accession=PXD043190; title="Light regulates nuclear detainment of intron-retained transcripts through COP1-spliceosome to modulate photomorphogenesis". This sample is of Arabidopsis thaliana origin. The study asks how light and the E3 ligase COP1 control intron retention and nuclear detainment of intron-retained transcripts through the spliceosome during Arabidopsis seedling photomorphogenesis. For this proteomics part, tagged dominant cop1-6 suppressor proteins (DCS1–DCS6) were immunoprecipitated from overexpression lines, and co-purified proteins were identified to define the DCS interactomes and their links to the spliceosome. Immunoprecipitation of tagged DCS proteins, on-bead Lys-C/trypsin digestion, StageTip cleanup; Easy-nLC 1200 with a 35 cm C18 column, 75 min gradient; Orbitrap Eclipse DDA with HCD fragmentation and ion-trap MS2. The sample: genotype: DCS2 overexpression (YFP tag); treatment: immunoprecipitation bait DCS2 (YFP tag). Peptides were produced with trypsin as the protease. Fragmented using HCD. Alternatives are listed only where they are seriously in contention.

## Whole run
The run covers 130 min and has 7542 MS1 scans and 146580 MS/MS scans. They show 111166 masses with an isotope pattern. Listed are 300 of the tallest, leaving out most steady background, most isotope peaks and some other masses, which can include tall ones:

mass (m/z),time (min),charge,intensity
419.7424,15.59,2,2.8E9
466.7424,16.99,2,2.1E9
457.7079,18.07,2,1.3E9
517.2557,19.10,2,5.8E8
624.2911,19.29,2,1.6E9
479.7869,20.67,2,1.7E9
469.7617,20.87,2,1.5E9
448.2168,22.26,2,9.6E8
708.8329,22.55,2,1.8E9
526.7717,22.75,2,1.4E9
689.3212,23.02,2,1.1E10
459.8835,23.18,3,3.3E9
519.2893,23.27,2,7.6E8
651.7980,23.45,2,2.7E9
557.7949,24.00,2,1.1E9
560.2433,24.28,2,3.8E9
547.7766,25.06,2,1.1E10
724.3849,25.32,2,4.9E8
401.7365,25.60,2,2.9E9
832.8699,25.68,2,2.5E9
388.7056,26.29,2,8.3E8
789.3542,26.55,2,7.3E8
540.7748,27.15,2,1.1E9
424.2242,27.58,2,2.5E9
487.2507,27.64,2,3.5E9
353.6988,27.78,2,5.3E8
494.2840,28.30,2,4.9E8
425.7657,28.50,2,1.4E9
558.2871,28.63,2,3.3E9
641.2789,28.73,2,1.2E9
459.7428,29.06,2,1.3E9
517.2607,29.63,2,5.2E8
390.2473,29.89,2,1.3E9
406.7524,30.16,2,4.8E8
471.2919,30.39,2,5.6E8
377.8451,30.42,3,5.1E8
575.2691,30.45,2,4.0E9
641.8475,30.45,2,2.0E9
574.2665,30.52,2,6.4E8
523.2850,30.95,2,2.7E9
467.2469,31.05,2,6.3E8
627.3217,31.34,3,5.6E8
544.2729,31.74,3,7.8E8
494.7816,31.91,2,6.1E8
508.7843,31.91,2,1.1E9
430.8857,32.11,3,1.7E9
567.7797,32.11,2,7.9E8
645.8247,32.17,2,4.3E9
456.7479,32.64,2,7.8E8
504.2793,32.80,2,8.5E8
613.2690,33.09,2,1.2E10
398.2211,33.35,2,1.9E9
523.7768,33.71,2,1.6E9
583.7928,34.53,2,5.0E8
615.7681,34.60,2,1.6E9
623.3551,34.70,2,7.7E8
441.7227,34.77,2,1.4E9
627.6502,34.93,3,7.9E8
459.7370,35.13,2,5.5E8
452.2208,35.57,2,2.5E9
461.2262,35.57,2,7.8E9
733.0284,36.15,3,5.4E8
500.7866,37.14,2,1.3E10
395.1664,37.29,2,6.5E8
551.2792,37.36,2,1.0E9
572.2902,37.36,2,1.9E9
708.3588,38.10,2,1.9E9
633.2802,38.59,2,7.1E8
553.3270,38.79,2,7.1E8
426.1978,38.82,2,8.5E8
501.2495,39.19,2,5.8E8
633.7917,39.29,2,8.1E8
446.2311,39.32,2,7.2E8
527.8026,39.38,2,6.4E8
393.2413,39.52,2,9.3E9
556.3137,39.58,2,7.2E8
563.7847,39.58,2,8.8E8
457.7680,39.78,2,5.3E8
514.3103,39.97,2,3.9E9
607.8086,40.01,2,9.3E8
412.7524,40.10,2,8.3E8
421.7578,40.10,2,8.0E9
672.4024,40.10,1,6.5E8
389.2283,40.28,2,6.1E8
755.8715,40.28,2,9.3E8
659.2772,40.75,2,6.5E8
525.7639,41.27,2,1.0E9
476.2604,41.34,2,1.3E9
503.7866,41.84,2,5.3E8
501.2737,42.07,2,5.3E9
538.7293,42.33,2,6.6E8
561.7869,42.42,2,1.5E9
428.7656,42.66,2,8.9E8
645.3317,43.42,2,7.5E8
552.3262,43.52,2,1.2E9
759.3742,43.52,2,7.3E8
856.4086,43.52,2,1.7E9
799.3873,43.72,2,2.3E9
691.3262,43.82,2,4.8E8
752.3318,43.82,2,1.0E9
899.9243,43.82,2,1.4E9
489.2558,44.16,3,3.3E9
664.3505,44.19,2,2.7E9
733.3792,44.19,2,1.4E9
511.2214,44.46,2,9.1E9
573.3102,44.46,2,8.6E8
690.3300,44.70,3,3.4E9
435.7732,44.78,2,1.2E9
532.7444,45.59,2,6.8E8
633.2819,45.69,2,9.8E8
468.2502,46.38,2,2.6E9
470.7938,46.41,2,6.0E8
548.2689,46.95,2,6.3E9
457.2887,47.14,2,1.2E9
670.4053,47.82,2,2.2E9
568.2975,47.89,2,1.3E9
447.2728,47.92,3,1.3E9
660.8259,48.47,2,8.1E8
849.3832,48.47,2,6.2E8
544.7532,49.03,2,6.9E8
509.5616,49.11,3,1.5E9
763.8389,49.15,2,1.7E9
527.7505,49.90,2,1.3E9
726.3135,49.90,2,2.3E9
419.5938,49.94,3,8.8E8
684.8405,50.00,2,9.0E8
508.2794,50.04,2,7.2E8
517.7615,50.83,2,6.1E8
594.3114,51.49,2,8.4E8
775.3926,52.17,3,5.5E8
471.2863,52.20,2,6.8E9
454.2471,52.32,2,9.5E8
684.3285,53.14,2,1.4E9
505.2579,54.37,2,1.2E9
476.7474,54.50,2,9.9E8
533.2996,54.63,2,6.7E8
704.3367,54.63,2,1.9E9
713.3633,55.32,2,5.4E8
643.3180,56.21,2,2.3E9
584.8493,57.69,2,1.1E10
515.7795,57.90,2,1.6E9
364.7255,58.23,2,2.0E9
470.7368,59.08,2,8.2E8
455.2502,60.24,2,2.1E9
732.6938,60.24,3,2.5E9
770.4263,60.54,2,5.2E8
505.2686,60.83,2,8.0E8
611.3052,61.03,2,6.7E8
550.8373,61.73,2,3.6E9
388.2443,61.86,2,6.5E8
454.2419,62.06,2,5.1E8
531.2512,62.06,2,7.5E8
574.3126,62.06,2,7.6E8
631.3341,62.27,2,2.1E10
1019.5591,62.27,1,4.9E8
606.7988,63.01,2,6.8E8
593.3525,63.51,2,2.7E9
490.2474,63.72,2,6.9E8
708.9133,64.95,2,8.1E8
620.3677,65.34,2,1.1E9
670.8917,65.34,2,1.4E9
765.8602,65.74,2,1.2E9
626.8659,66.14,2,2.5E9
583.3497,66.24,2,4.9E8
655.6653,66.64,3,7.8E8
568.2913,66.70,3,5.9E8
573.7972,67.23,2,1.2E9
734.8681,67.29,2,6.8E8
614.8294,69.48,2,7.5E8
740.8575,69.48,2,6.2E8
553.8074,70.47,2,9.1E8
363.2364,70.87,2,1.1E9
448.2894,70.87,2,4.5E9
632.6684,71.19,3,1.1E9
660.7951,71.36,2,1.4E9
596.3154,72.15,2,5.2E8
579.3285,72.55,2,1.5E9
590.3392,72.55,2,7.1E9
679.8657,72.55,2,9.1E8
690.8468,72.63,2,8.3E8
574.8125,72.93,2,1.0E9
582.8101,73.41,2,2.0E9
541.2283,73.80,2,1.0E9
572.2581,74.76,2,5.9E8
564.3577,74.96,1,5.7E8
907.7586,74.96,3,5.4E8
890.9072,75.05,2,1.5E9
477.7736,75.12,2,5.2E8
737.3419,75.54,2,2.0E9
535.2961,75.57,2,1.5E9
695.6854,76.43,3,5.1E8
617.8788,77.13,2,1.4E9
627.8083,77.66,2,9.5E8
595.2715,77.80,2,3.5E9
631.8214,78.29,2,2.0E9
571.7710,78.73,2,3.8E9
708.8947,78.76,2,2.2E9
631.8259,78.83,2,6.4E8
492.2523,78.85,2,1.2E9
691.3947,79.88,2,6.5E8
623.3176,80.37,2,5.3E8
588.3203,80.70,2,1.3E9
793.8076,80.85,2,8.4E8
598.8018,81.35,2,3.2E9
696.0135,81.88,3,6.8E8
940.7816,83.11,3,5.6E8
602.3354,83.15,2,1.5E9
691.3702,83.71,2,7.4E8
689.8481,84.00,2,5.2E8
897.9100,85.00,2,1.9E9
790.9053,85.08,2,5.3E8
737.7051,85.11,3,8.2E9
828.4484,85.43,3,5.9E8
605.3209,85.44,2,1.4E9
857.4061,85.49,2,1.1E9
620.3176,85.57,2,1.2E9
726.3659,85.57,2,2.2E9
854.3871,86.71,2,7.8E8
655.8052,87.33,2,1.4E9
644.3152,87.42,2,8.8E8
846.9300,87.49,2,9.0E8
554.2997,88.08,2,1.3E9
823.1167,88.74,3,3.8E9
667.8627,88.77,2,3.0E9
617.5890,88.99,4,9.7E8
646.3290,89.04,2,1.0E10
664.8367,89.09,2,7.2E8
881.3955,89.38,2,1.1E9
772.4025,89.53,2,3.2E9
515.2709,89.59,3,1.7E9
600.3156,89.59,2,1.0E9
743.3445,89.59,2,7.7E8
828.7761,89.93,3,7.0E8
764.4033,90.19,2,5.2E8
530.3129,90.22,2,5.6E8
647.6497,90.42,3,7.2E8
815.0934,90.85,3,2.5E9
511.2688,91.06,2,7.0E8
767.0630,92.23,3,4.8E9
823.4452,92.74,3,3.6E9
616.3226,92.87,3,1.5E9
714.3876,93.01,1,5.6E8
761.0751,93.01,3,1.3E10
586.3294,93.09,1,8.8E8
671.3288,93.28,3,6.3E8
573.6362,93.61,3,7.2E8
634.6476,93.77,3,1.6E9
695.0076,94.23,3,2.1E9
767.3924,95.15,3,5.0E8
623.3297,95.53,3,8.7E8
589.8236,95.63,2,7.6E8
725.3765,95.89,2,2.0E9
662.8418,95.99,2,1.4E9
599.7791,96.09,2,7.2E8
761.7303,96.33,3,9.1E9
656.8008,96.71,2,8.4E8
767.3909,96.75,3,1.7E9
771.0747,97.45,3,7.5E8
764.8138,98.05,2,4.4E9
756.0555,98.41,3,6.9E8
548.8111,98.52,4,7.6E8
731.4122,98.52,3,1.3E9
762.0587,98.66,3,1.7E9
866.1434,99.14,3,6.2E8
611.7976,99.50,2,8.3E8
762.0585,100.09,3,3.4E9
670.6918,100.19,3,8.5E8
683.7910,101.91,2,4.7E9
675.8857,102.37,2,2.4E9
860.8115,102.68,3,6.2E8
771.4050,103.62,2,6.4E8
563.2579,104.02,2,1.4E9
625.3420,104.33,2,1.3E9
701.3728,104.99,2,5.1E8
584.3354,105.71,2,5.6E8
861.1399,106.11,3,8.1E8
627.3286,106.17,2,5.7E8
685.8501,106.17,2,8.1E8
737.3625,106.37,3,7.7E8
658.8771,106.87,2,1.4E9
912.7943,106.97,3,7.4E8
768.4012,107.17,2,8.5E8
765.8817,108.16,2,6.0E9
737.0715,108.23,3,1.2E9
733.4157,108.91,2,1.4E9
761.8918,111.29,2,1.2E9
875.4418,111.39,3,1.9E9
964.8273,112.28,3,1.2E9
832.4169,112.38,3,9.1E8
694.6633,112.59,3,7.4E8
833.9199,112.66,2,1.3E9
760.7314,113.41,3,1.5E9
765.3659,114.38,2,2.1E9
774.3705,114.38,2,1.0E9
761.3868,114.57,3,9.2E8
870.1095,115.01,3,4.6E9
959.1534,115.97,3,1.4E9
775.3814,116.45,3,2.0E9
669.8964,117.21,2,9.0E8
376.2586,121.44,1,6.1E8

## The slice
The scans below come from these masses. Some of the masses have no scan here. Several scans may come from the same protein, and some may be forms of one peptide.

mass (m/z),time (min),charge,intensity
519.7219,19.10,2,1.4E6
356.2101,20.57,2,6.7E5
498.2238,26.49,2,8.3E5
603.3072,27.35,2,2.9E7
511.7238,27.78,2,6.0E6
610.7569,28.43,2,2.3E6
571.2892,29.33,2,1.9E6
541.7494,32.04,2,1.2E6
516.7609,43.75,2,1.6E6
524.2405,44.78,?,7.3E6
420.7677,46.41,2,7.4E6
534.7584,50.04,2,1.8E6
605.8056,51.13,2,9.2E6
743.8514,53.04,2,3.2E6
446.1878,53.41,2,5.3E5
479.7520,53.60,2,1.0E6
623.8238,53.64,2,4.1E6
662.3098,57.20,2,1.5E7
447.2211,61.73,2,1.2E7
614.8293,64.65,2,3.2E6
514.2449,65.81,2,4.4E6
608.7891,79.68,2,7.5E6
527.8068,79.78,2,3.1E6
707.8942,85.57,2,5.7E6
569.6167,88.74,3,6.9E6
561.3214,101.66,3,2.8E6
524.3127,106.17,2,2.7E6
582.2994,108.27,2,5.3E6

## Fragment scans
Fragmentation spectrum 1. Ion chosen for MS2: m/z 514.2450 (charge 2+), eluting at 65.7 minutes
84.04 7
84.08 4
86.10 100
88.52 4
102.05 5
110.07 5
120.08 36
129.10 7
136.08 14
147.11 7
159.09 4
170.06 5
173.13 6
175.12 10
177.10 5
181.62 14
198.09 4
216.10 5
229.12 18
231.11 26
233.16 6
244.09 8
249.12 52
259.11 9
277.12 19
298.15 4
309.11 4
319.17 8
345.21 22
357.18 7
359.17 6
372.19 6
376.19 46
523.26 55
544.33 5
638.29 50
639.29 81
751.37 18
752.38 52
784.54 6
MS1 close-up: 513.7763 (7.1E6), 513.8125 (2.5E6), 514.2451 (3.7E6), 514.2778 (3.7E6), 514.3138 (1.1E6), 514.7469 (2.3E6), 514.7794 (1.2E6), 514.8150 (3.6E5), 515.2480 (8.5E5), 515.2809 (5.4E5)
Assigned peaks: y1 +R at 175.12 | y3 +GS at 319.17 | y4 +G at 376.19 | y5 +F at 523.26 | y6 +D at 638.29 | y7 +I at 751.37 | b2 +EF at 277.12 | y4-NH3 at 359.17 | b2-H2O at 259.11 | b3-H2O at 372.19 | a1 at 102.05 | a2 at 249.12 | int(ID) at 229.12 | imm E-H2O at 84.04 | imm L/I at 86.10 | imm F at 120.08
Top hit: EFIDFGGSR [99%]

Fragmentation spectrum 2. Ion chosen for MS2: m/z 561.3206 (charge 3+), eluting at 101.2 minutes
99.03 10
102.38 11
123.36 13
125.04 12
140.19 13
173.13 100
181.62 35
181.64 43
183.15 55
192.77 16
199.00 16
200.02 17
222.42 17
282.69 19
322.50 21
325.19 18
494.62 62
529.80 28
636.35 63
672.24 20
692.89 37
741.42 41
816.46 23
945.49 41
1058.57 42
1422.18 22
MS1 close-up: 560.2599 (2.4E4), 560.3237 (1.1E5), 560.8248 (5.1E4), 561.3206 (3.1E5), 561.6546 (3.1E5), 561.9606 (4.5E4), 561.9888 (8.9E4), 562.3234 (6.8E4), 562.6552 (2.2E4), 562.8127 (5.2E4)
Assigned peaks: y7 at 816.46 | y8 +E at 945.49 | y9 +L at 1058.57 | y9^2 at 529.80 | y11^2 +NV at 636.35 | y12^2 +L at 692.89 | y13^2 +P at 741.42 | y13^3 at 494.62 | a2 at 173.13 | int(PLN) at 325.19
Top hit: SIPLNVLEEIKDGVR [90%]

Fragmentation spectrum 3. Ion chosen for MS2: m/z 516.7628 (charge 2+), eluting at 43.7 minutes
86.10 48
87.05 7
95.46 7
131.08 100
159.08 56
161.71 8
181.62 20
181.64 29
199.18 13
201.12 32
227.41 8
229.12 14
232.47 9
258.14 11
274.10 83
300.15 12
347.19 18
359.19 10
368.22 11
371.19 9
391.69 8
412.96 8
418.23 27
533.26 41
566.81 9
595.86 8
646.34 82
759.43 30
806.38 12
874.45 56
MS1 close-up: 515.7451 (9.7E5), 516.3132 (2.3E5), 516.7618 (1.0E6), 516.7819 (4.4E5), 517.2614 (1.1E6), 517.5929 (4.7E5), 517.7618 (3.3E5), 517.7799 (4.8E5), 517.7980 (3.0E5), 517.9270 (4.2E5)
Assigned peaks: y3 +AEK at 347.19 | y4 +A at 418.23 | y5 +D at 533.26 | y6 +L at 646.34 | y7 +I at 759.43 | y8 +D at 874.45 | b2 +SA at 159.08 | b3 +D at 274.10 | y2-H2O at 258.14 | a2 at 131.08 | int(DI-CO) at 201.12 | int(DI) at 229.12 | int(ADI) at 300.15 | imm L/I at 86.10
Top hit: SADILDAAEK [99%]

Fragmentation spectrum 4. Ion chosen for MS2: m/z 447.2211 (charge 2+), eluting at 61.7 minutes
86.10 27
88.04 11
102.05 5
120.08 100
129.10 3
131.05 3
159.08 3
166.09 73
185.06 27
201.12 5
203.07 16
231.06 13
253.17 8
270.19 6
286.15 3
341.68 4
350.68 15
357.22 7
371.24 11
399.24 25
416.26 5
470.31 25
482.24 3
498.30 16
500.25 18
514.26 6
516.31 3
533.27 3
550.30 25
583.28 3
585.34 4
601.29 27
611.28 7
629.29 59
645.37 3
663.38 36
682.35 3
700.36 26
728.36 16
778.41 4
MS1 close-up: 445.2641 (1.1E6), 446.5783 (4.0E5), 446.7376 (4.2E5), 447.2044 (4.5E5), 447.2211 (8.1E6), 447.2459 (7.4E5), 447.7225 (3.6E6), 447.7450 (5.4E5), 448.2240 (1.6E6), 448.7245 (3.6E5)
Assigned peaks: y1 +F at 166.09 | b2 +RL at 270.19 | b4 +DD at 500.25 | b6 +ID at 728.36 | b2-NH3 at 253.17 | b4-H2O at 482.24 | a3 at 357.22 | a6 at 700.36 | imm L/I at 86.10 | imm D at 88.04 | imm F at 120.08
Top hit: RLDDIDF [80%]

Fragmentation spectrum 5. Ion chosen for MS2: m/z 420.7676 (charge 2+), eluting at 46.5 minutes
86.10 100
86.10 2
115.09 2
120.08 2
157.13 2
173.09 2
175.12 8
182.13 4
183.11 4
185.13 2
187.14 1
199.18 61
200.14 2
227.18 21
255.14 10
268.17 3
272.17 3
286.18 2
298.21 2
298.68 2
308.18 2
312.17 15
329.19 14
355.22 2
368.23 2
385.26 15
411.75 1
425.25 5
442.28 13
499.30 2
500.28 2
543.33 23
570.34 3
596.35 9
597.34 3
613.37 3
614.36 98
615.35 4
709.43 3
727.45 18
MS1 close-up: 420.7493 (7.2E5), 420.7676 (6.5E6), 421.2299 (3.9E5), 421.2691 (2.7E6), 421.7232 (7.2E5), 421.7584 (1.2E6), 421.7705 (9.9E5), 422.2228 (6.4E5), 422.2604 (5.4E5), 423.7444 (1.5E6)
Assigned peaks: y1 +R at 175.12 | y2 +P at 272.17 | y3 +G at 329.19 | y4 +L at 442.28 | y5 +T at 543.33 | y6 +A at 614.36 | y7 +L at 727.45 | b2 +LL at 227.18 | b3 +A at 298.21 | y2-NH3 at 255.14 | y3-NH3 at 312.17 | y4-NH3 at 425.25 | y6-H2O at 596.35 | y6-NH3 at 597.34 | y6-H2O^2 at 298.68 | y7-H2O at 709.43 | y7-H2O^2 at 355.22 | a2 at 199.18 | int(LA-CO) at 157.13 | int(AT) at 173.09 | int(LA) at 185.13 | int(LGP) at 268.17 | int(LAT) at 286.18 | imm L/I at 86.10
Top hit: LLATLGPR [99%]

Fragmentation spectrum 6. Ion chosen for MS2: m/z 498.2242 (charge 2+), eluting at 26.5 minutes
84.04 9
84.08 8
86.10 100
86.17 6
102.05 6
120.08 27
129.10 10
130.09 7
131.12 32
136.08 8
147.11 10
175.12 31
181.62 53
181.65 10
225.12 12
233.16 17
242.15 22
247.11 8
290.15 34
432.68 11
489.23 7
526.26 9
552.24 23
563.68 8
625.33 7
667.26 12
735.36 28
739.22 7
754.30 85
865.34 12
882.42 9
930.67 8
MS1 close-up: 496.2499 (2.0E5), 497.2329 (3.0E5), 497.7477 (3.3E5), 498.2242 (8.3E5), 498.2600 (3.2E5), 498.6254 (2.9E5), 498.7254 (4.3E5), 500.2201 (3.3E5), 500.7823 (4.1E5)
Assigned peaks: y1 +R at 175.12 | y2 +D at 290.15 | y4 +FD at 552.24 | y5 +D at 667.26 | y6 +S at 754.30 | b2 +LQ at 242.15 | y7-H2O^2 at 432.68 | b2-NH3 at 225.12 | imm Q-NH3 at 84.04 | imm L/I at 86.10 | imm F at 120.08
Top hit: LQSDFDDR [99%]

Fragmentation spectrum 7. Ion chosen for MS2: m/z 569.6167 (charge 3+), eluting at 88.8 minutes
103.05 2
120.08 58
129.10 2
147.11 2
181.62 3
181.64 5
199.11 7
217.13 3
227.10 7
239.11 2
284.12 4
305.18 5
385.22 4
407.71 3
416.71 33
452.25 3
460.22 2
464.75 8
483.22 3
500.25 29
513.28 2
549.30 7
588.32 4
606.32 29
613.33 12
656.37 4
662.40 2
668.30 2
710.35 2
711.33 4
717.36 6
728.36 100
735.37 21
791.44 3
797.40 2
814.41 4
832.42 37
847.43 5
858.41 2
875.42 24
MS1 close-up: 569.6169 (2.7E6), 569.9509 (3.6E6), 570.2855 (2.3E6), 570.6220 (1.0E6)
Assigned peaks: y1 +K at 147.11 | y3 +GT at 305.18 | y4 +F at 452.25 | y5 +P at 549.30 | y6 +G at 606.32 | y7 +E at 735.37 | y8 +P at 832.42 | y8^2 at 416.71 | b3 +RLD at 385.22 | b4 +D at 500.25 | b5 +I at 613.33 | b6 +D at 728.36 | b7 +F at 875.42 | y1-H2O at 129.10 | y6-H2O at 588.32 | y7-H2O at 717.36 | y8-H2O at 814.41 | y8-H2O^2 at 407.71 | b4-NH3 at 483.22 | b6-H2O at 710.35 | b6-NH3 at 711.33 | a7 at 847.43 | int(PE-CO) at 199.11 | int(PE) at 227.10 | int(PEG) at 284.12 | imm F at 120.08
Top hit: RLDDIDFPEGPFGTK [99%]

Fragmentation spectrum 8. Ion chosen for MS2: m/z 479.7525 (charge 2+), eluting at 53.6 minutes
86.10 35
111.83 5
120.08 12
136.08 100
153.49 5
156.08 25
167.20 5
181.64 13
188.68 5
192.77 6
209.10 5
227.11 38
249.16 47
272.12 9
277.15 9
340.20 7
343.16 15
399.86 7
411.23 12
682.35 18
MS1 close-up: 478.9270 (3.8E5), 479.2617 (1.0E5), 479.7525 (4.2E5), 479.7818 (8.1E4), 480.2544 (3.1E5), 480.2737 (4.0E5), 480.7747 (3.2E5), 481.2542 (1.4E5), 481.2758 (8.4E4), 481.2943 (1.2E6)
Assigned peaks: y1 +H at 156.08 | y2 +A at 227.11 | y3 +I at 340.20 | y4 +A at 411.23 | y7 +GDV at 682.35 | b2 +YL at 277.15 | y2-H2O at 209.10 | a2 at 249.16 | int(GDV) at 272.12 | int(GDVA) at 343.16 | imm L/I at 86.10 | imm Y at 136.08
Top hit: YLGDVAIAH [99%]

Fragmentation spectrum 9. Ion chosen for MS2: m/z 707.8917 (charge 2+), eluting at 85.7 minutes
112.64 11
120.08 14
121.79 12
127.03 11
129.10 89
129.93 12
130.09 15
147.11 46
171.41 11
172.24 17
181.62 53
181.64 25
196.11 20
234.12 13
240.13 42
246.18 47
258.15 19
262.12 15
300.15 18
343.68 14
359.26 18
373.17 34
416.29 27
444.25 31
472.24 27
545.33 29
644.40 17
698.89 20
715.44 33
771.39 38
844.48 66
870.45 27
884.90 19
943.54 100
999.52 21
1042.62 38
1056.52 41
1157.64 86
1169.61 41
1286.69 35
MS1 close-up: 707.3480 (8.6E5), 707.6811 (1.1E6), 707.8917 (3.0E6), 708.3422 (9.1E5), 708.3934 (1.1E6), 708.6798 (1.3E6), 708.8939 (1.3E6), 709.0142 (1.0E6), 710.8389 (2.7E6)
Assigned peaks: y1 +K at 147.11 | y2 +V at 246.18 | y3 +I at 359.26 | y4 +G at 416.29 | y5 +E at 545.33 | y6 +V at 644.40 | y7 +A at 715.44 | y8 +E at 844.48 | y9 +V at 943.54 | y10 +V at 1042.62 | y11 +D at 1157.64 | y12 +E at 1286.69 | b2 +KE at 258.15 | b3 +D at 373.17 | b4 +V at 472.24 | b7 +VEA at 771.39 | b8 +V at 870.45 | b10 +EG at 1056.52 | b11 +I at 1169.61 | y1-H2O at 129.10 | y1-NH3 at 130.09 | b2-H2O at 240.13 | a4 at 444.25 | p-H2O^2 at 698.89 | int(VEA) at 300.15
Top hit: KEDVVEAVEGIVK [99%]

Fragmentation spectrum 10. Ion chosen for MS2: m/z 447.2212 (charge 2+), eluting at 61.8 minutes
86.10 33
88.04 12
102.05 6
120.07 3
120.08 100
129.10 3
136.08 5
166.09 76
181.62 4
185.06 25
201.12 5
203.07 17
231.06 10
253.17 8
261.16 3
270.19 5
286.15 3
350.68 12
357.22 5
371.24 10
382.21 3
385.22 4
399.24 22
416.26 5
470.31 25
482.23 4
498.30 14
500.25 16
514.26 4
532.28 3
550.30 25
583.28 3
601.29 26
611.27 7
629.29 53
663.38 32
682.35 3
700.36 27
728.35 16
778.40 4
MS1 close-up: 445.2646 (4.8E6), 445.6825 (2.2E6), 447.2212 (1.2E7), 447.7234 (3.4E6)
Compared with scan 7, this peptide measures about 813.40 Da lighter. Shared peaks include that scan's b3, b4 and b6.
Assigned peaks: y1 +F at 166.09 | b2 +RL at 270.19 | b3 +D at 385.22 | b4 +D at 500.25 | b6 +ID at 728.35 | b2-NH3 at 253.17 | b4-H2O at 482.23 | a3 at 357.22 | a6 at 700.36 | int(DD-CO) at 203.07 | int(DD) at 231.06 | imm L/I at 86.10 | imm D at 88.04 | imm F at 120.08
Top hit: RLDDIDF [90%]

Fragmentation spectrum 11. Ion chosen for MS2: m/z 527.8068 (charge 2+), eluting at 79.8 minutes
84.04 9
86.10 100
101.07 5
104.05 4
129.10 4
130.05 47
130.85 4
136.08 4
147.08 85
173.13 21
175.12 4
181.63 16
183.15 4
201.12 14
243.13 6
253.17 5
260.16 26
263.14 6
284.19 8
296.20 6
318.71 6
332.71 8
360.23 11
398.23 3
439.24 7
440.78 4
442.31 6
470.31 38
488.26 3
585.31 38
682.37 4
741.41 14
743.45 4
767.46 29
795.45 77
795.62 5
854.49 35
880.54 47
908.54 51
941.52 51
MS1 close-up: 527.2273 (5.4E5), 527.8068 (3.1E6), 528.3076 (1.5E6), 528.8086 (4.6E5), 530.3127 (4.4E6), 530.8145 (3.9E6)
Assigned peaks: y1 +Q at 147.08 | y2 +L at 260.16 | y4 +PM at 488.26 | y5 +P at 585.31 | y6 +R at 741.41 | y7 +L at 854.49 | y8 +S at 941.52 | b2 +IS at 201.12 | b4 +LR at 470.31 | b5^2 +P at 284.19 | b6^2 +P at 332.71 | b7 +M at 795.45 | b7^2 at 398.23 | b8 +L at 908.54 | y1-NH3 at 130.05 | y2-NH3 at 243.13 | b3-H2O at 296.20 | a2 at 173.13 | a4 at 442.31 | a7 at 767.46 | a8 at 880.54 | int(PPML) at 439.24 | imm Q-NH3 at 84.04 | imm L/I at 86.10 | imm Q at 101.07 | imm M at 104.05
Top hit: ISLRPPMLQ [99%]

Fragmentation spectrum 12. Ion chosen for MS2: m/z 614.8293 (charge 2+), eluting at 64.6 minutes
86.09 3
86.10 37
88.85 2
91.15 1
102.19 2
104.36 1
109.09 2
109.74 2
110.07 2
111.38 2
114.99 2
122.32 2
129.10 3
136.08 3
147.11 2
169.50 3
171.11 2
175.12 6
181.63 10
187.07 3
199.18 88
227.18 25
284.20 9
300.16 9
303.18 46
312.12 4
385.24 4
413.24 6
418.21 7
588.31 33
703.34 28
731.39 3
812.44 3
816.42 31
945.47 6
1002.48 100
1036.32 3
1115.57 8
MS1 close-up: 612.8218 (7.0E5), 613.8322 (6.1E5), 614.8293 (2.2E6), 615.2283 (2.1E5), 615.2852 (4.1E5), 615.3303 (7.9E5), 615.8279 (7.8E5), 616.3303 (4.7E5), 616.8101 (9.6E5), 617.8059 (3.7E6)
Assigned peaks: y1 +R at 175.12 | y2 +Q at 303.18 | y3 +D at 418.21 | y5 +GI at 588.31 | y6 +D at 703.34 | y7 +I at 816.42 | y8 +E at 945.47 | y9 +G at 1002.48 | y10 +I at 1115.57 | b2 +LI at 227.18 | b3 +G at 284.20 | b4 +E at 413.24 | a2 at 199.18 | a4 at 385.24 | int(IG) at 171.11 | int(GE) at 187.07 | int(IGE) at 300.16 | imm L/I at 86.10
Top hit: LIGEIDGIDQR [99%]

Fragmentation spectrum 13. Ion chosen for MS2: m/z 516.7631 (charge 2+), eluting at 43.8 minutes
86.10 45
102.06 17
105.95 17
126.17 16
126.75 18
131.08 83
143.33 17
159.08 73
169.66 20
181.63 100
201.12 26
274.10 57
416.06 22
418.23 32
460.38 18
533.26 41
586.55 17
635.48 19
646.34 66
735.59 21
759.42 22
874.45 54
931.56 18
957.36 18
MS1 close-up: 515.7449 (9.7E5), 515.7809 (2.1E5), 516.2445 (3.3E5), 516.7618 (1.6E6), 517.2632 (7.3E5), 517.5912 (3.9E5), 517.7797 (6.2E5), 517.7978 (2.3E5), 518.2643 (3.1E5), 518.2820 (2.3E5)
The same precursor as scan 3 and at about the same time. The peaks in common include that scan's b2, b3, y4, y5, y6, y7 and y8.
Assigned peaks: y4 at 418.23 | y5 +D at 533.26 | y6 +L at 646.34 | y7 +I at 759.42 | y8 +D at 874.45 | b2 +SA at 159.08 | b3 +D at 274.10 | a2 at 131.08 | imm L/I at 86.10 | imm E at 102.06
Top hit: SADILDAAEK [99%]

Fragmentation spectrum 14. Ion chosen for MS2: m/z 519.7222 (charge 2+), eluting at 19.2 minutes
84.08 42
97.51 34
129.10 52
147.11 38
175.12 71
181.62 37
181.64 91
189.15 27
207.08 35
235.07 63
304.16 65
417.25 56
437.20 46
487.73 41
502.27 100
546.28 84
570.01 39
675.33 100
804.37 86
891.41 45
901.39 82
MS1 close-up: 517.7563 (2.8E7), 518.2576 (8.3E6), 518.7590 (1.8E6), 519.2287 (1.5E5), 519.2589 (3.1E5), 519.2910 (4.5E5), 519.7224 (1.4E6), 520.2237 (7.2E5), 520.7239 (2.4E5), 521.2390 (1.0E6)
Assigned peaks: y1 +R at 175.12 | y2 +E at 304.16 | y3 +L at 417.25 | y4 +E at 546.28 | y5 +E at 675.33 | y6 +E at 804.37 | y7 +S at 891.41 | b2 +M[+15.9949]S at 235.07 | y7-H2O^2 at 437.20 | a2 at 207.08 | p-CH4SO^2 at 487.73
Top hit: M[+15.9949]SEEELER [99%]

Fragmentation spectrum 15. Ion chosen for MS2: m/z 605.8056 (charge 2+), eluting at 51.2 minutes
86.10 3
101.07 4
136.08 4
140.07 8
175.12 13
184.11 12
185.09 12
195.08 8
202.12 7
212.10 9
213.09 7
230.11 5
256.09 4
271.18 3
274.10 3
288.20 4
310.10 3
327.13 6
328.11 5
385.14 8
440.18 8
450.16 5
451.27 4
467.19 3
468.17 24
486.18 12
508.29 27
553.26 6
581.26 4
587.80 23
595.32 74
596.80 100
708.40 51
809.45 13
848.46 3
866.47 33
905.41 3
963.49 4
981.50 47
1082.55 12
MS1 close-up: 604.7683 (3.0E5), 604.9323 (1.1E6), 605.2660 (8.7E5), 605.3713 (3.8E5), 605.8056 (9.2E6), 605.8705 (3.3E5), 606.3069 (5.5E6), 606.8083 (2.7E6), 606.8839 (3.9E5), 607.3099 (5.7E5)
Assigned peaks: y1 +R at 175.12 | y2 +I at 288.20 | y3 +Y at 451.27 | y4 +G at 508.29 | y5 +S at 595.32 | y6 +L at 708.40 | y7 +T at 809.45 | y8 +G at 866.47 | y9 +D at 981.50 | y10 +T at 1082.55 | b2 +QT at 230.11 | y2-NH3 at 271.18 | y8-H2O at 848.46 | y9-H2O at 963.49 | b2-H2O at 212.10 | b2-NH3 at 213.09 | b3-H2O at 327.13 | b3-NH3 at 328.11 | b4-NH3 at 385.14 | b5-NH3 at 486.18 | b9-H2O at 905.41 | a1 at 101.07 | a2 at 202.12 | p-H2O^2 at 596.80 | int(TDG-H2O) at 256.09 | int(TDG) at 274.10 | imm L/I at 86.10 | imm Y at 136.08
Top hit: QTDGTLSGYIR [99%]

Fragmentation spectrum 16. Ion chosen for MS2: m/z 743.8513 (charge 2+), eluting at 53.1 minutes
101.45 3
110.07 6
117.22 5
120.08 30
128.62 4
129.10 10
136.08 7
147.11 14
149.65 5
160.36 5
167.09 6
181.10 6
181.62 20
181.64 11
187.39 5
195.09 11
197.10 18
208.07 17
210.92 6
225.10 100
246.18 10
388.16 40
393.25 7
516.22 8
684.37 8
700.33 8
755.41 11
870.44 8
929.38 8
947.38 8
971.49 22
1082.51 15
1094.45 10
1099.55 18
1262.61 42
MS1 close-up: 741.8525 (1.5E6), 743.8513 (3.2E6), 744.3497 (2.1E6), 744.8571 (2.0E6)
Assigned peaks: y1 +K at 147.11 | y2 +V at 246.18 | y3 +F at 393.25 | y6 +GSF at 684.37 | y7 +A at 755.41 | y8 +D at 870.44 | y9 +T at 971.49 | y10 +Q at 1099.55 | y11 +Y at 1262.61 | y12^2 +H at 700.33 | b2 +SH at 225.10 | b3 +Y at 388.16 | b4 +Q at 516.22 | b9 at 947.38 | b10 +F at 1094.45 | y1-H2O at 129.10 | y10-NH3 at 1082.51 | b9-H2O at 929.38 | a2 at 197.10 | imm H at 110.07 | imm F at 120.08 | imm Y at 136.08
Top hit: SHYQTDAGSFFVK [99%]

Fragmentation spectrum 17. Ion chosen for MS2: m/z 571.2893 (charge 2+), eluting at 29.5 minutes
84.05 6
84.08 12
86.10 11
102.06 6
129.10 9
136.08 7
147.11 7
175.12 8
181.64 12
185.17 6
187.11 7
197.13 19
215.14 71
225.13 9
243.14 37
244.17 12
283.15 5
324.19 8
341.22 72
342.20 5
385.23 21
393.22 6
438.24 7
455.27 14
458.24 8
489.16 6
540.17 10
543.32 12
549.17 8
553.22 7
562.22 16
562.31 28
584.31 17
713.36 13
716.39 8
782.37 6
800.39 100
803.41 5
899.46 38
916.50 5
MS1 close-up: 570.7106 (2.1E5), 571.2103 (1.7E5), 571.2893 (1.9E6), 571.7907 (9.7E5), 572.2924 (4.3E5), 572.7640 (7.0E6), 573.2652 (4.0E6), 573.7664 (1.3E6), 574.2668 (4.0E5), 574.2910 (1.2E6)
Assigned peaks: y1 +K at 147.11 | y2 +P at 244.17 | y3 +P at 341.22 | y4 +N at 455.27 | y5 +E at 584.31 | y6 +E at 713.36 | y7 +S at 800.39 | y8 +V at 899.46 | b2 +EL at 243.14 | b3 +V at 342.20 | y1-H2O at 129.10 | y4-NH3 at 438.24 | y7-H2O at 782.37 | b2-H2O at 225.13 | b3-H2O at 324.19 | a1 at 102.06 | a2 at 215.14 | int(VS) at 187.11 | imm E-H2O at 84.05 | imm K-NH3 at 84.08 | imm L/I at 86.10
Top hit: ELVSEENPPK [99%]

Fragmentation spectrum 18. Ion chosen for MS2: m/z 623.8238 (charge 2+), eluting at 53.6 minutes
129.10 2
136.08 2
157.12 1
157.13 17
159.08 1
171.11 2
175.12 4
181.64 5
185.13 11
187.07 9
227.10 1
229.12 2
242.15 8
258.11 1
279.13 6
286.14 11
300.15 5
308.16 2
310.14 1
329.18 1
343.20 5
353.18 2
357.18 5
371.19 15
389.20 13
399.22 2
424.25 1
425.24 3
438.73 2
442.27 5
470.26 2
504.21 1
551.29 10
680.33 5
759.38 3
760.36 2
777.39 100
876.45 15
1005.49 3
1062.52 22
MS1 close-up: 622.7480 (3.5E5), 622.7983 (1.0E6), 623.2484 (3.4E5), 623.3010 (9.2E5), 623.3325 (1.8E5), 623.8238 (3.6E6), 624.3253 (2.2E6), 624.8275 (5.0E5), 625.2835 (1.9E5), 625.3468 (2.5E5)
Assigned peaks: y1 +R at 175.12 | y5 at 551.29 | y6 +E at 680.33 | y7 +P at 777.39 | y7^2 at 389.20 | y8 +V at 876.45 | y8^2 at 438.73 | y9 +E at 1005.49 | y10 +G at 1062.52 | b2 +AL at 185.13 | b3 +G at 242.15 | b4 +E at 371.19 | b5 +V at 470.26 | y7-H2O at 759.38 | y7-NH3 at 760.36 | b4-H2O at 353.18 | a2 at 157.13 | a4 at 343.20 | a5 at 442.27 | int(GE-CO) at 159.08 | int(LG) at 171.11 | int(GE) at 187.07 | int(PE) at 227.10 | int(EV) at 229.12 | int(GEV) at 286.14 | int(LGE) at 300.15 | int(LGEV) at 399.22 | int(PEGGY) at 504.21 | imm Y at 136.08
Top hit: ALGEVPEGGYVR [99%]

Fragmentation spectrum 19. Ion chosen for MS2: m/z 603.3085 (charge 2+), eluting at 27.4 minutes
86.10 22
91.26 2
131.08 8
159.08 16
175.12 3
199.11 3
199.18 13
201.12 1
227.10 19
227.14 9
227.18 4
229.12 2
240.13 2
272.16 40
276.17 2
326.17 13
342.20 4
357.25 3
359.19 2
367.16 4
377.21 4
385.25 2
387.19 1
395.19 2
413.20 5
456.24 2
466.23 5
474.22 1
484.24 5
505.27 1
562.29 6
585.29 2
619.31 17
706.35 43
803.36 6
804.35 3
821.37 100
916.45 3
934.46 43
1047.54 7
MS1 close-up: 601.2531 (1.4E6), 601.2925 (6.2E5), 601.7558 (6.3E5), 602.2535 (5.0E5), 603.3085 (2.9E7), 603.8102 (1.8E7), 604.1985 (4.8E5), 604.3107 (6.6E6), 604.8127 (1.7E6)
Assigned peaks: y1 +R at 175.12 | y2 +T at 276.17 | y4 +QT at 505.27 | y5 +G at 562.29 | y6 +G at 619.31 | y7 +S at 706.35 | y8 +D at 821.37 | y9 +I at 934.46 | y10 +L at 1047.54 | b2 +SA at 159.08 | b3 +L at 272.16 | b4 +I at 385.25 | y8-H2O at 803.36 | y8-NH3 at 804.35 | y9-H2O at 916.45 | a2 at 131.08 | a4 at 357.25 | int(LI-CO) at 199.18 | int(ID-CO) at 201.12 | int(LI) at 227.18 | int(ID) at 229.12 | int(LID) at 342.20 | imm L/I at 86.10
Top hit: SALIDSGGQTTR [99%]

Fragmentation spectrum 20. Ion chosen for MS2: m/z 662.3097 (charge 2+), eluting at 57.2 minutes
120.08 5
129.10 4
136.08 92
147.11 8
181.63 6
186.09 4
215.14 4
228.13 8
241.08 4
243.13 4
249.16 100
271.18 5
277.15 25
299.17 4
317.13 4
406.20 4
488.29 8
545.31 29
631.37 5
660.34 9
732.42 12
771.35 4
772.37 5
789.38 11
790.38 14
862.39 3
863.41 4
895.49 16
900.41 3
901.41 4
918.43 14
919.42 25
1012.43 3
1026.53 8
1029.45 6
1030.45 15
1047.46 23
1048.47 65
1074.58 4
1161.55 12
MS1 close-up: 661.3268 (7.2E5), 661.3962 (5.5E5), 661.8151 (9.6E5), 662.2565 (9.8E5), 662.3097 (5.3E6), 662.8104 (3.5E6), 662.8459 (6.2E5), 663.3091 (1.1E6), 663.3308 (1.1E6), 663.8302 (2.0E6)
Assigned peaks: y1 +K at 147.11 | y4 +PLM at 488.29 | y5 +G at 545.31 | y6 +D at 660.34 | y7 +E at 789.38 | y8 +E at 918.43 | y9 +E at 1047.46 | b2 +YL at 277.15 | b3 +E at 406.20 | y1-H2O at 129.10 | y8-H2O at 900.41 | y8-NH3 at 901.41 | y9-H2O at 1029.45 | a2 at 249.16 | int(LE-CO) at 215.14 | int(LE) at 243.13 | imm Y at 136.08
Top hit: YLEEEDGPLMK [99%]

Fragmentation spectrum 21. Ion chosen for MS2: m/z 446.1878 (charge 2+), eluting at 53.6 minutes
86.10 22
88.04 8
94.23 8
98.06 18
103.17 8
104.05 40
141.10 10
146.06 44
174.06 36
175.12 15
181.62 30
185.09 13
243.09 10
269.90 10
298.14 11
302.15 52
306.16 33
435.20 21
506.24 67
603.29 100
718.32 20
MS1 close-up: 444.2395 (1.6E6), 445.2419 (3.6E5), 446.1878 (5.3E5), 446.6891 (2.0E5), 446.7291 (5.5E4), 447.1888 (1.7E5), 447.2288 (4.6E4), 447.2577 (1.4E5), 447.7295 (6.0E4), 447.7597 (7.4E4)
Assigned peaks: y1 +R at 175.12 | y2 +M at 306.16 | y3 +E at 435.20 | y4 +A at 506.24 | y5 +P at 603.29 | y5^2 at 302.15 | y6 +D at 718.32 | b1 +[+42.0106]-M at 174.06 | a1 at 146.06 | int(PAE) at 298.14 | imm D at 88.04 | imm M at 104.05
Top hit: [+42.0106]-MDPAEMR [99%]

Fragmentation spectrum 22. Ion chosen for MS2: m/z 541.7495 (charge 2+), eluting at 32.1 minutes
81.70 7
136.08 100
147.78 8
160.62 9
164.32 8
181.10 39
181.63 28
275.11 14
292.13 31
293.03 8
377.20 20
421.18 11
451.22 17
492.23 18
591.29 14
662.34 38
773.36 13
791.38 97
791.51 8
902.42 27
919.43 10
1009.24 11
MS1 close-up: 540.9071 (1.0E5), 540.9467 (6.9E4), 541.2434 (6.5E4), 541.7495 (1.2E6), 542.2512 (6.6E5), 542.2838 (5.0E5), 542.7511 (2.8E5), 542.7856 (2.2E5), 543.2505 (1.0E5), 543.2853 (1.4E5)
Assigned peaks: y3 +AMR at 377.20 | y4 +D at 492.23 | y5 +V at 591.29 | y6 +A at 662.34 | y7 +E at 791.38 | y8 +Q at 919.43 | b2 +YQ at 292.13 | b3 +E at 421.18 | y8-NH3 at 902.42 | y8-H2O^2 at 451.22 | b2-NH3 at 275.11 | imm Y at 136.08
Top hit: YQEAVDAMR [99%]

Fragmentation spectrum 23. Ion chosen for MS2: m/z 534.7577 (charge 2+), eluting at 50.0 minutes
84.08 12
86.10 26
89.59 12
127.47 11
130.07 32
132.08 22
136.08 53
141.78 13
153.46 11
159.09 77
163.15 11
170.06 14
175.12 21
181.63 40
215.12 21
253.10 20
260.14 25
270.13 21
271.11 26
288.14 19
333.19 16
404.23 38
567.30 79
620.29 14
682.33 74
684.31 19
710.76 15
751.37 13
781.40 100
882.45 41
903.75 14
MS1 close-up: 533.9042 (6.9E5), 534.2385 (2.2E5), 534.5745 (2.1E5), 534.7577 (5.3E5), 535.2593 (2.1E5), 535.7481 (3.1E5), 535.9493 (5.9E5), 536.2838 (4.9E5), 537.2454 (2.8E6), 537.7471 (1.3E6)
Assigned peaks: y1 +R at 175.12 | y3 +AS at 333.19 | y4 +A at 404.23 | y5 +Y at 567.30 | y6 +D at 682.33 | y7 +V at 781.40 | y8 +T at 882.45 | b2 +WT at 288.14 | b2-H2O at 270.13 | a2 at 260.14 | imm Y at 136.08 | imm W at 159.09
Top hit: WTVDYAASR [99%]

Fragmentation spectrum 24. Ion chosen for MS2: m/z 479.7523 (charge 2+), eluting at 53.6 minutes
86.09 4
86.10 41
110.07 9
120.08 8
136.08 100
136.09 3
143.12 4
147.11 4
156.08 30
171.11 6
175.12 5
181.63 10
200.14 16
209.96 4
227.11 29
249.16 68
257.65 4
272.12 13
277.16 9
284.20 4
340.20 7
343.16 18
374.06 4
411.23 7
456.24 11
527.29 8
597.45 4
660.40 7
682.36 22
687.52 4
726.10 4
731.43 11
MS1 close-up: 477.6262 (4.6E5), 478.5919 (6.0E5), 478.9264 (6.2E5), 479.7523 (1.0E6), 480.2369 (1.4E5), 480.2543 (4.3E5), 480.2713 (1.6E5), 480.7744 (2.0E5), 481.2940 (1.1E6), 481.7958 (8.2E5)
Same precursor as scan 8 and at about the same time. The peaks in common include that scan's b2, y1, y2, y3, y4 and y7.
Assigned peaks: y1 +H at 156.08 | y2 +A at 227.11 | y3 +I at 340.20 | y4 +A at 411.23 | y7 +GDV at 682.36 | b2 +YL at 277.16 | a2 at 249.16 | int(LG-CO) at 143.12 | int(LG) at 171.11 | int(GDV) at 272.12 | int(VAI) at 284.20 | int(GDVA) at 343.16 | imm L/I at 86.10 | imm H at 110.07 | imm Y at 136.08
Top hit: YLGDVAIAH [99%]

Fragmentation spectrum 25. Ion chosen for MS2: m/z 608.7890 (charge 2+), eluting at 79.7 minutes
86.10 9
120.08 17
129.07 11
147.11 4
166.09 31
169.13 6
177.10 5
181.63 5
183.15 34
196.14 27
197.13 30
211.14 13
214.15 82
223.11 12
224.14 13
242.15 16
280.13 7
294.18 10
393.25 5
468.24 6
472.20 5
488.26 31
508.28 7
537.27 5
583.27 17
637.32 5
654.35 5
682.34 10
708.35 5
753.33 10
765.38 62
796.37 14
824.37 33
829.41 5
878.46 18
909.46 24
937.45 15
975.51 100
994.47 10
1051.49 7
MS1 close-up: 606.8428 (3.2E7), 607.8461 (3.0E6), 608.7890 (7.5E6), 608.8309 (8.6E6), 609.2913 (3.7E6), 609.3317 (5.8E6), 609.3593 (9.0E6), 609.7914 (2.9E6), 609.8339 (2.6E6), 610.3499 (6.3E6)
Assigned peaks: y1 +F at 166.09 | y2 +G at 223.11 | y3 +G at 280.13 | b6 at 753.33 | b7 +A at 824.37 | b8 +I at 937.45 | b9 +G at 994.47 | b10 +G at 1051.49 | a7 at 796.37 | a8 at 909.46 | int(GAI) at 242.15 | imm L/I at 86.10 | imm F at 120.08
Top hit: RDFYNGAIGGF [99%]

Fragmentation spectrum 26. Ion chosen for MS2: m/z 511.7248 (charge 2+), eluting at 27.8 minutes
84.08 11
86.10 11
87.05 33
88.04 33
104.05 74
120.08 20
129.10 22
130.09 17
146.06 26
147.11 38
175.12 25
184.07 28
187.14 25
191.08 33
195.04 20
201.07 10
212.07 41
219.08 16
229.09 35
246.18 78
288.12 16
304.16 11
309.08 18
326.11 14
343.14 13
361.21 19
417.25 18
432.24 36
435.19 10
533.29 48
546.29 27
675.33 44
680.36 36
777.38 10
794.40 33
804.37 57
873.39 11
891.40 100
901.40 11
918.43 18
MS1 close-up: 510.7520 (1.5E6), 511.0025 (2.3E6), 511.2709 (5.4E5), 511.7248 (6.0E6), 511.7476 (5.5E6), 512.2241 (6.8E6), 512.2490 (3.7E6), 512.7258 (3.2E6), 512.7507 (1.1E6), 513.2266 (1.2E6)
Against scan 14, this peptide measures about 15.99 Da lighter. Recurring here: that scan's y1, y2, y3, y4, y5, y6 and y7. Moved by the same mass: that scan's b2 to 219.08.
Assigned peaks: y1 +R at 175.12 | y2 +E at 304.16 | y3 +L at 417.25 | y4 +E at 546.29 | y5 +E at 675.33 | y6 +E at 804.37 | y7 +S at 891.40 | b2 +MS at 219.08 | y7-H2O at 873.39 | b2-H2O at 201.07 | a2 at 191.08 | imm L/I at 86.10 | imm M at 104.05
Top hit: MSEEELER [99%]

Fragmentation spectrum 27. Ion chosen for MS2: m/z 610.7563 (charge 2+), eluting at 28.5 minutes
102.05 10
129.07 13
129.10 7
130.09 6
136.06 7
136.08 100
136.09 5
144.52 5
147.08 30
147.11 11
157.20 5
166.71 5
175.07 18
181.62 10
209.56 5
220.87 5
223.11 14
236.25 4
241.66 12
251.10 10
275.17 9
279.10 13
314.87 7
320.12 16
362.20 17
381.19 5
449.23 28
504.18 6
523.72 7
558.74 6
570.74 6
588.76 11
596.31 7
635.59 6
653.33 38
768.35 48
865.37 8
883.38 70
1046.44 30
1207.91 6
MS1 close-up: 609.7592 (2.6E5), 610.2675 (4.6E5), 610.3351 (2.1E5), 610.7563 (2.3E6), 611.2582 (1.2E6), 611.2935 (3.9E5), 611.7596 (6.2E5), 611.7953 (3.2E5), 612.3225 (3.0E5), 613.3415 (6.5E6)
Assigned peaks: y1 +K at 147.11 | y2 +Q at 275.17 | y3 +S at 362.20 | y4 +S at 449.23 | y5 +F at 596.31 | y6 +G at 653.33 | y7 +D at 768.35 | y8 +D at 883.38 | y9 +Y at 1046.44 | y9^2 at 523.72 | b2 +SS at 175.07 | y1-H2O at 129.10 | y1-NH3 at 130.09 | y8-H2O at 865.37 | b3-H2O at 320.12 | a2 at 147.08 | int(SY-CO) at 223.11 | int(SY) at 251.10 | int(YD) at 279.10 | imm Y at 136.08
Top hit: SSYDDGFSSQK [99%]

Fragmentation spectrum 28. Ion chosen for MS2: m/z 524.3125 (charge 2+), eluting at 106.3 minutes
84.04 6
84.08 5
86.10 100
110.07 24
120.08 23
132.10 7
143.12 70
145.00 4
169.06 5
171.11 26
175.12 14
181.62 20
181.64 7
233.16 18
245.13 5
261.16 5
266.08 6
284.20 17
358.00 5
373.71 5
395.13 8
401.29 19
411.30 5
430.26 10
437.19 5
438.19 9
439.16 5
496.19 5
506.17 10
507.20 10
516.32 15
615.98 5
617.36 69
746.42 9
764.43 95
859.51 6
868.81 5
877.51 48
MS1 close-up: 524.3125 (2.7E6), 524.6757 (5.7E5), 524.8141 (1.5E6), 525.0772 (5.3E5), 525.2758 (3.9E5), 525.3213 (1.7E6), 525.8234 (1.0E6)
Assigned peaks: y1 +R at 175.12 | y3 +LL at 401.29 | y4 +D at 516.32 | y5 +T at 617.36 | y6 +F at 764.43 | y7 +L at 877.51 | b2 +GI at 171.11 | b3 +L at 284.20 | y6-H2O at 746.42 | y6-H2O^2 at 373.71 | y7-H2O at 859.51 | y7-H2O^2 at 430.26 | a2 at 143.12 | int(LF-CO) at 233.16 | int(LF) at 261.16 | imm L/I at 86.10 | imm F at 120.08
Top hit: GILFTDLLR [99%]

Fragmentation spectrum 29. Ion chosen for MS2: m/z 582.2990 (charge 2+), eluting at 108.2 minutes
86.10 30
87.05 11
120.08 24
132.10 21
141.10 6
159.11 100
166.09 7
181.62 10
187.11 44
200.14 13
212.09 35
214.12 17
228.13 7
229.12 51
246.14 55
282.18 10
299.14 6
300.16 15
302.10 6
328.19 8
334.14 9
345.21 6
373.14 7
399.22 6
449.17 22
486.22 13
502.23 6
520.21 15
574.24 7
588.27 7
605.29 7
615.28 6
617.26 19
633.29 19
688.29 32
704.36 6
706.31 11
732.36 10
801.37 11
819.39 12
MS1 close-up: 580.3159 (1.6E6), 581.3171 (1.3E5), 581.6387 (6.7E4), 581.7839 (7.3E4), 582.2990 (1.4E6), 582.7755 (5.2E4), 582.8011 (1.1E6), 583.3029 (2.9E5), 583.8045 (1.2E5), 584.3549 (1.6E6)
Assigned peaks: y1 +L at 132.10 | y2 +N at 246.14 | y3 +V at 345.21 | b2 +SV at 187.11 | b7 at 706.31 | b8 +L at 819.39 | y2-H2O at 228.13 | y2-NH3 at 229.12 | y3-NH3 at 328.19 | b5-H2O at 502.23 | b6-H2O at 617.26 | b7-H2O at 688.29 | b8-H2O at 801.37 | a2 at 159.11 | int(VN) at 214.12 | int(DAL) at 300.16 | int(GED) at 302.10 | int(FGE) at 334.14 | int(GEDA) at 373.14 | int(DALV) at 399.22 | int(FGED) at 449.17 | imm L/I at 86.10 | imm N at 87.05 | imm F at 120.08
Top hit: SVFGEDALVNL [99%]

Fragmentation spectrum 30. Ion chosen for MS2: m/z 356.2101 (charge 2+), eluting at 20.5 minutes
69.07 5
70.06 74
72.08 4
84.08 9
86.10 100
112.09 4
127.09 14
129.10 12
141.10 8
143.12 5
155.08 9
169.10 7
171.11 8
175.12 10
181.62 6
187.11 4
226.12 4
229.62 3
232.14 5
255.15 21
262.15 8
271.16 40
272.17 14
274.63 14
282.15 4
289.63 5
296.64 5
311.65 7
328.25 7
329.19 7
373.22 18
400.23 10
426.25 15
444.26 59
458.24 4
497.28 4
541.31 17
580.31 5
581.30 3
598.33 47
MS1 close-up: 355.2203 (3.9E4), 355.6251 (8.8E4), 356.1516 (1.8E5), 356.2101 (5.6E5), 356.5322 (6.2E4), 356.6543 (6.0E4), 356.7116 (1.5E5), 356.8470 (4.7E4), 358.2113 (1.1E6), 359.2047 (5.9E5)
Assigned peaks: y1 +R at 175.12 | y2 +P at 272.17 | y3 +T at 373.22 | y4 +A at 444.26 | y5 +P at 541.31 | y5^2 at 271.16 | y6 +G at 598.33 | b2 +IG at 171.11 | y2-NH3 at 255.15 | y4-H2O at 426.25 | y5-H2O^2 at 262.15 | y6-H2O at 580.31 | y6-NH3 at 581.30 | a2 at 143.12 | int(GP-CO) at 127.09 | int(PA-CO) at 141.10 | int(GP) at 155.08 | int(PA) at 169.10 | int(GPA) at 226.12 | imm P at 70.06 | imm L/I at 86.10 | imm R-NH3 at 112.09
Top hit: IGPATPR [99%]

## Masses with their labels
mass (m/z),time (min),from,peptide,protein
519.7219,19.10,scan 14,M[+15.9949]SEEELER,AATP2
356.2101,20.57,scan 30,IGPATPR,RBP47C' (or a close relative)
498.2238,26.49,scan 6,LQSDFDDR,NUA
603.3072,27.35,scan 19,SALIDSGGQTTR,OEP163
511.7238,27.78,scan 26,MSEEELER,AATP2
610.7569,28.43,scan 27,SSYDDGFSSQK,TWD40-2
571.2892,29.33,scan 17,ELVSEENPPK,At5g59540 (or a close relative)
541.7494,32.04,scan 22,YQEAVDAMR,NUA
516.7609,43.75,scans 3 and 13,SADILDAAEK,At1g13930
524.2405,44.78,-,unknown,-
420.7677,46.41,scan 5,LLATLGPR,AATP2
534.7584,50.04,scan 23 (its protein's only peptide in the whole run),WTVDYAASR,BCA5 (rests on one peptide)
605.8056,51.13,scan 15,QTDGTLSGYIR,At4g31490
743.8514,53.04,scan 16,SHYQTDAGSFFVK,At3g61080
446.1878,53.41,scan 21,[+42.0106]-MDPAEMR,OEP163
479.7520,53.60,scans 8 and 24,YLGDVAIAH,TWD40-2
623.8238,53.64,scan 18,ALGEVPEGGYVR,ELP1
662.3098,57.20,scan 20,YLEEEDGPLMK,OEP163
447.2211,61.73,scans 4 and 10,RLDDIDF,COX5B-1
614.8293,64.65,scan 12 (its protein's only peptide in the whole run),LIGEIDGIDQR,THA8 (rests on one peptide)
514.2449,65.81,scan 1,EFIDFGGSR,At3g61080
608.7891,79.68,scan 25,RDFYNGAIGGF,OEP163
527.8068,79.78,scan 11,ISLRPPMLQ,TWD40-2
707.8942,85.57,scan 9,KEDVVEAVEGIVK,TWD40-2
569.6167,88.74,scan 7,RLDDIDFPEGPFGTK,COX5B-1
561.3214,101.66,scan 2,SIPLNVLEEIKDGVR,At5g59540
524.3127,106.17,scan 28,GILFTDLLR,LHCA5
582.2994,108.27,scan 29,SVFGEDALVNL,At4g31490

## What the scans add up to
- Scans 1 and 16: 2 peptides of Protein-ribulosamine 3-kinase, chloroplastic (At3g61080, Q9LEW8). These scans cover residues 66-78 and 125-133 of its 326 residues.
- Scans 2 and 17: 2 peptides of 1-aminocyclopropane-1-carboxylate oxidase homolog 12 (At5g59540, Q9LTH7). These scans cover residues 99-113 and 328-337 of its 366 residues. 1 of the peptides could also come from a close relative.
- Scans 5, 14 and 26: 2 peptides of ADP,ATP carrier protein 2, chloroplastic (AATP2, P92935). These scans cover residues 215-222 and 575-582 of its 618 residues.
- Scans 6 and 22: 2 peptides of Nuclear-pore anchor (NUA, A4GSN8). These scans cover residues 78-85 and 420-428 of its 2093 residues.
- Scans 7 and 10: 2 peptides of Cytochrome c oxidase subunit 5b-1, mitochondrial (COX5B-1, Q9LW15). These scans cover residues 91-105 of its 176 residues. Scan 4 may belong here too.
- Scans 8, 9, 11, 24 and 27: 4 peptides of Transducin/WD40 repeat-like superfamily protein (TWD40-2, F4KIH8). These scans cover residues 648-658, 716-724, 798-806 and 998-1010 of its 1377 residues.
- Scans 15 and 29: 2 peptides of Coatomer subunit beta-2 (At4g31490, Q9SV20). These scans cover residues 899-909 and 914-924 of its 948 residues.
- Scans 19, 20, 21 and 25: 4 peptides of Outer envelope pore protein 16-3, chloroplastic/mitochondrial (OEP163, O48528). These scans cover residues 1-18, 90-100 and 128-139 of its 159 residues.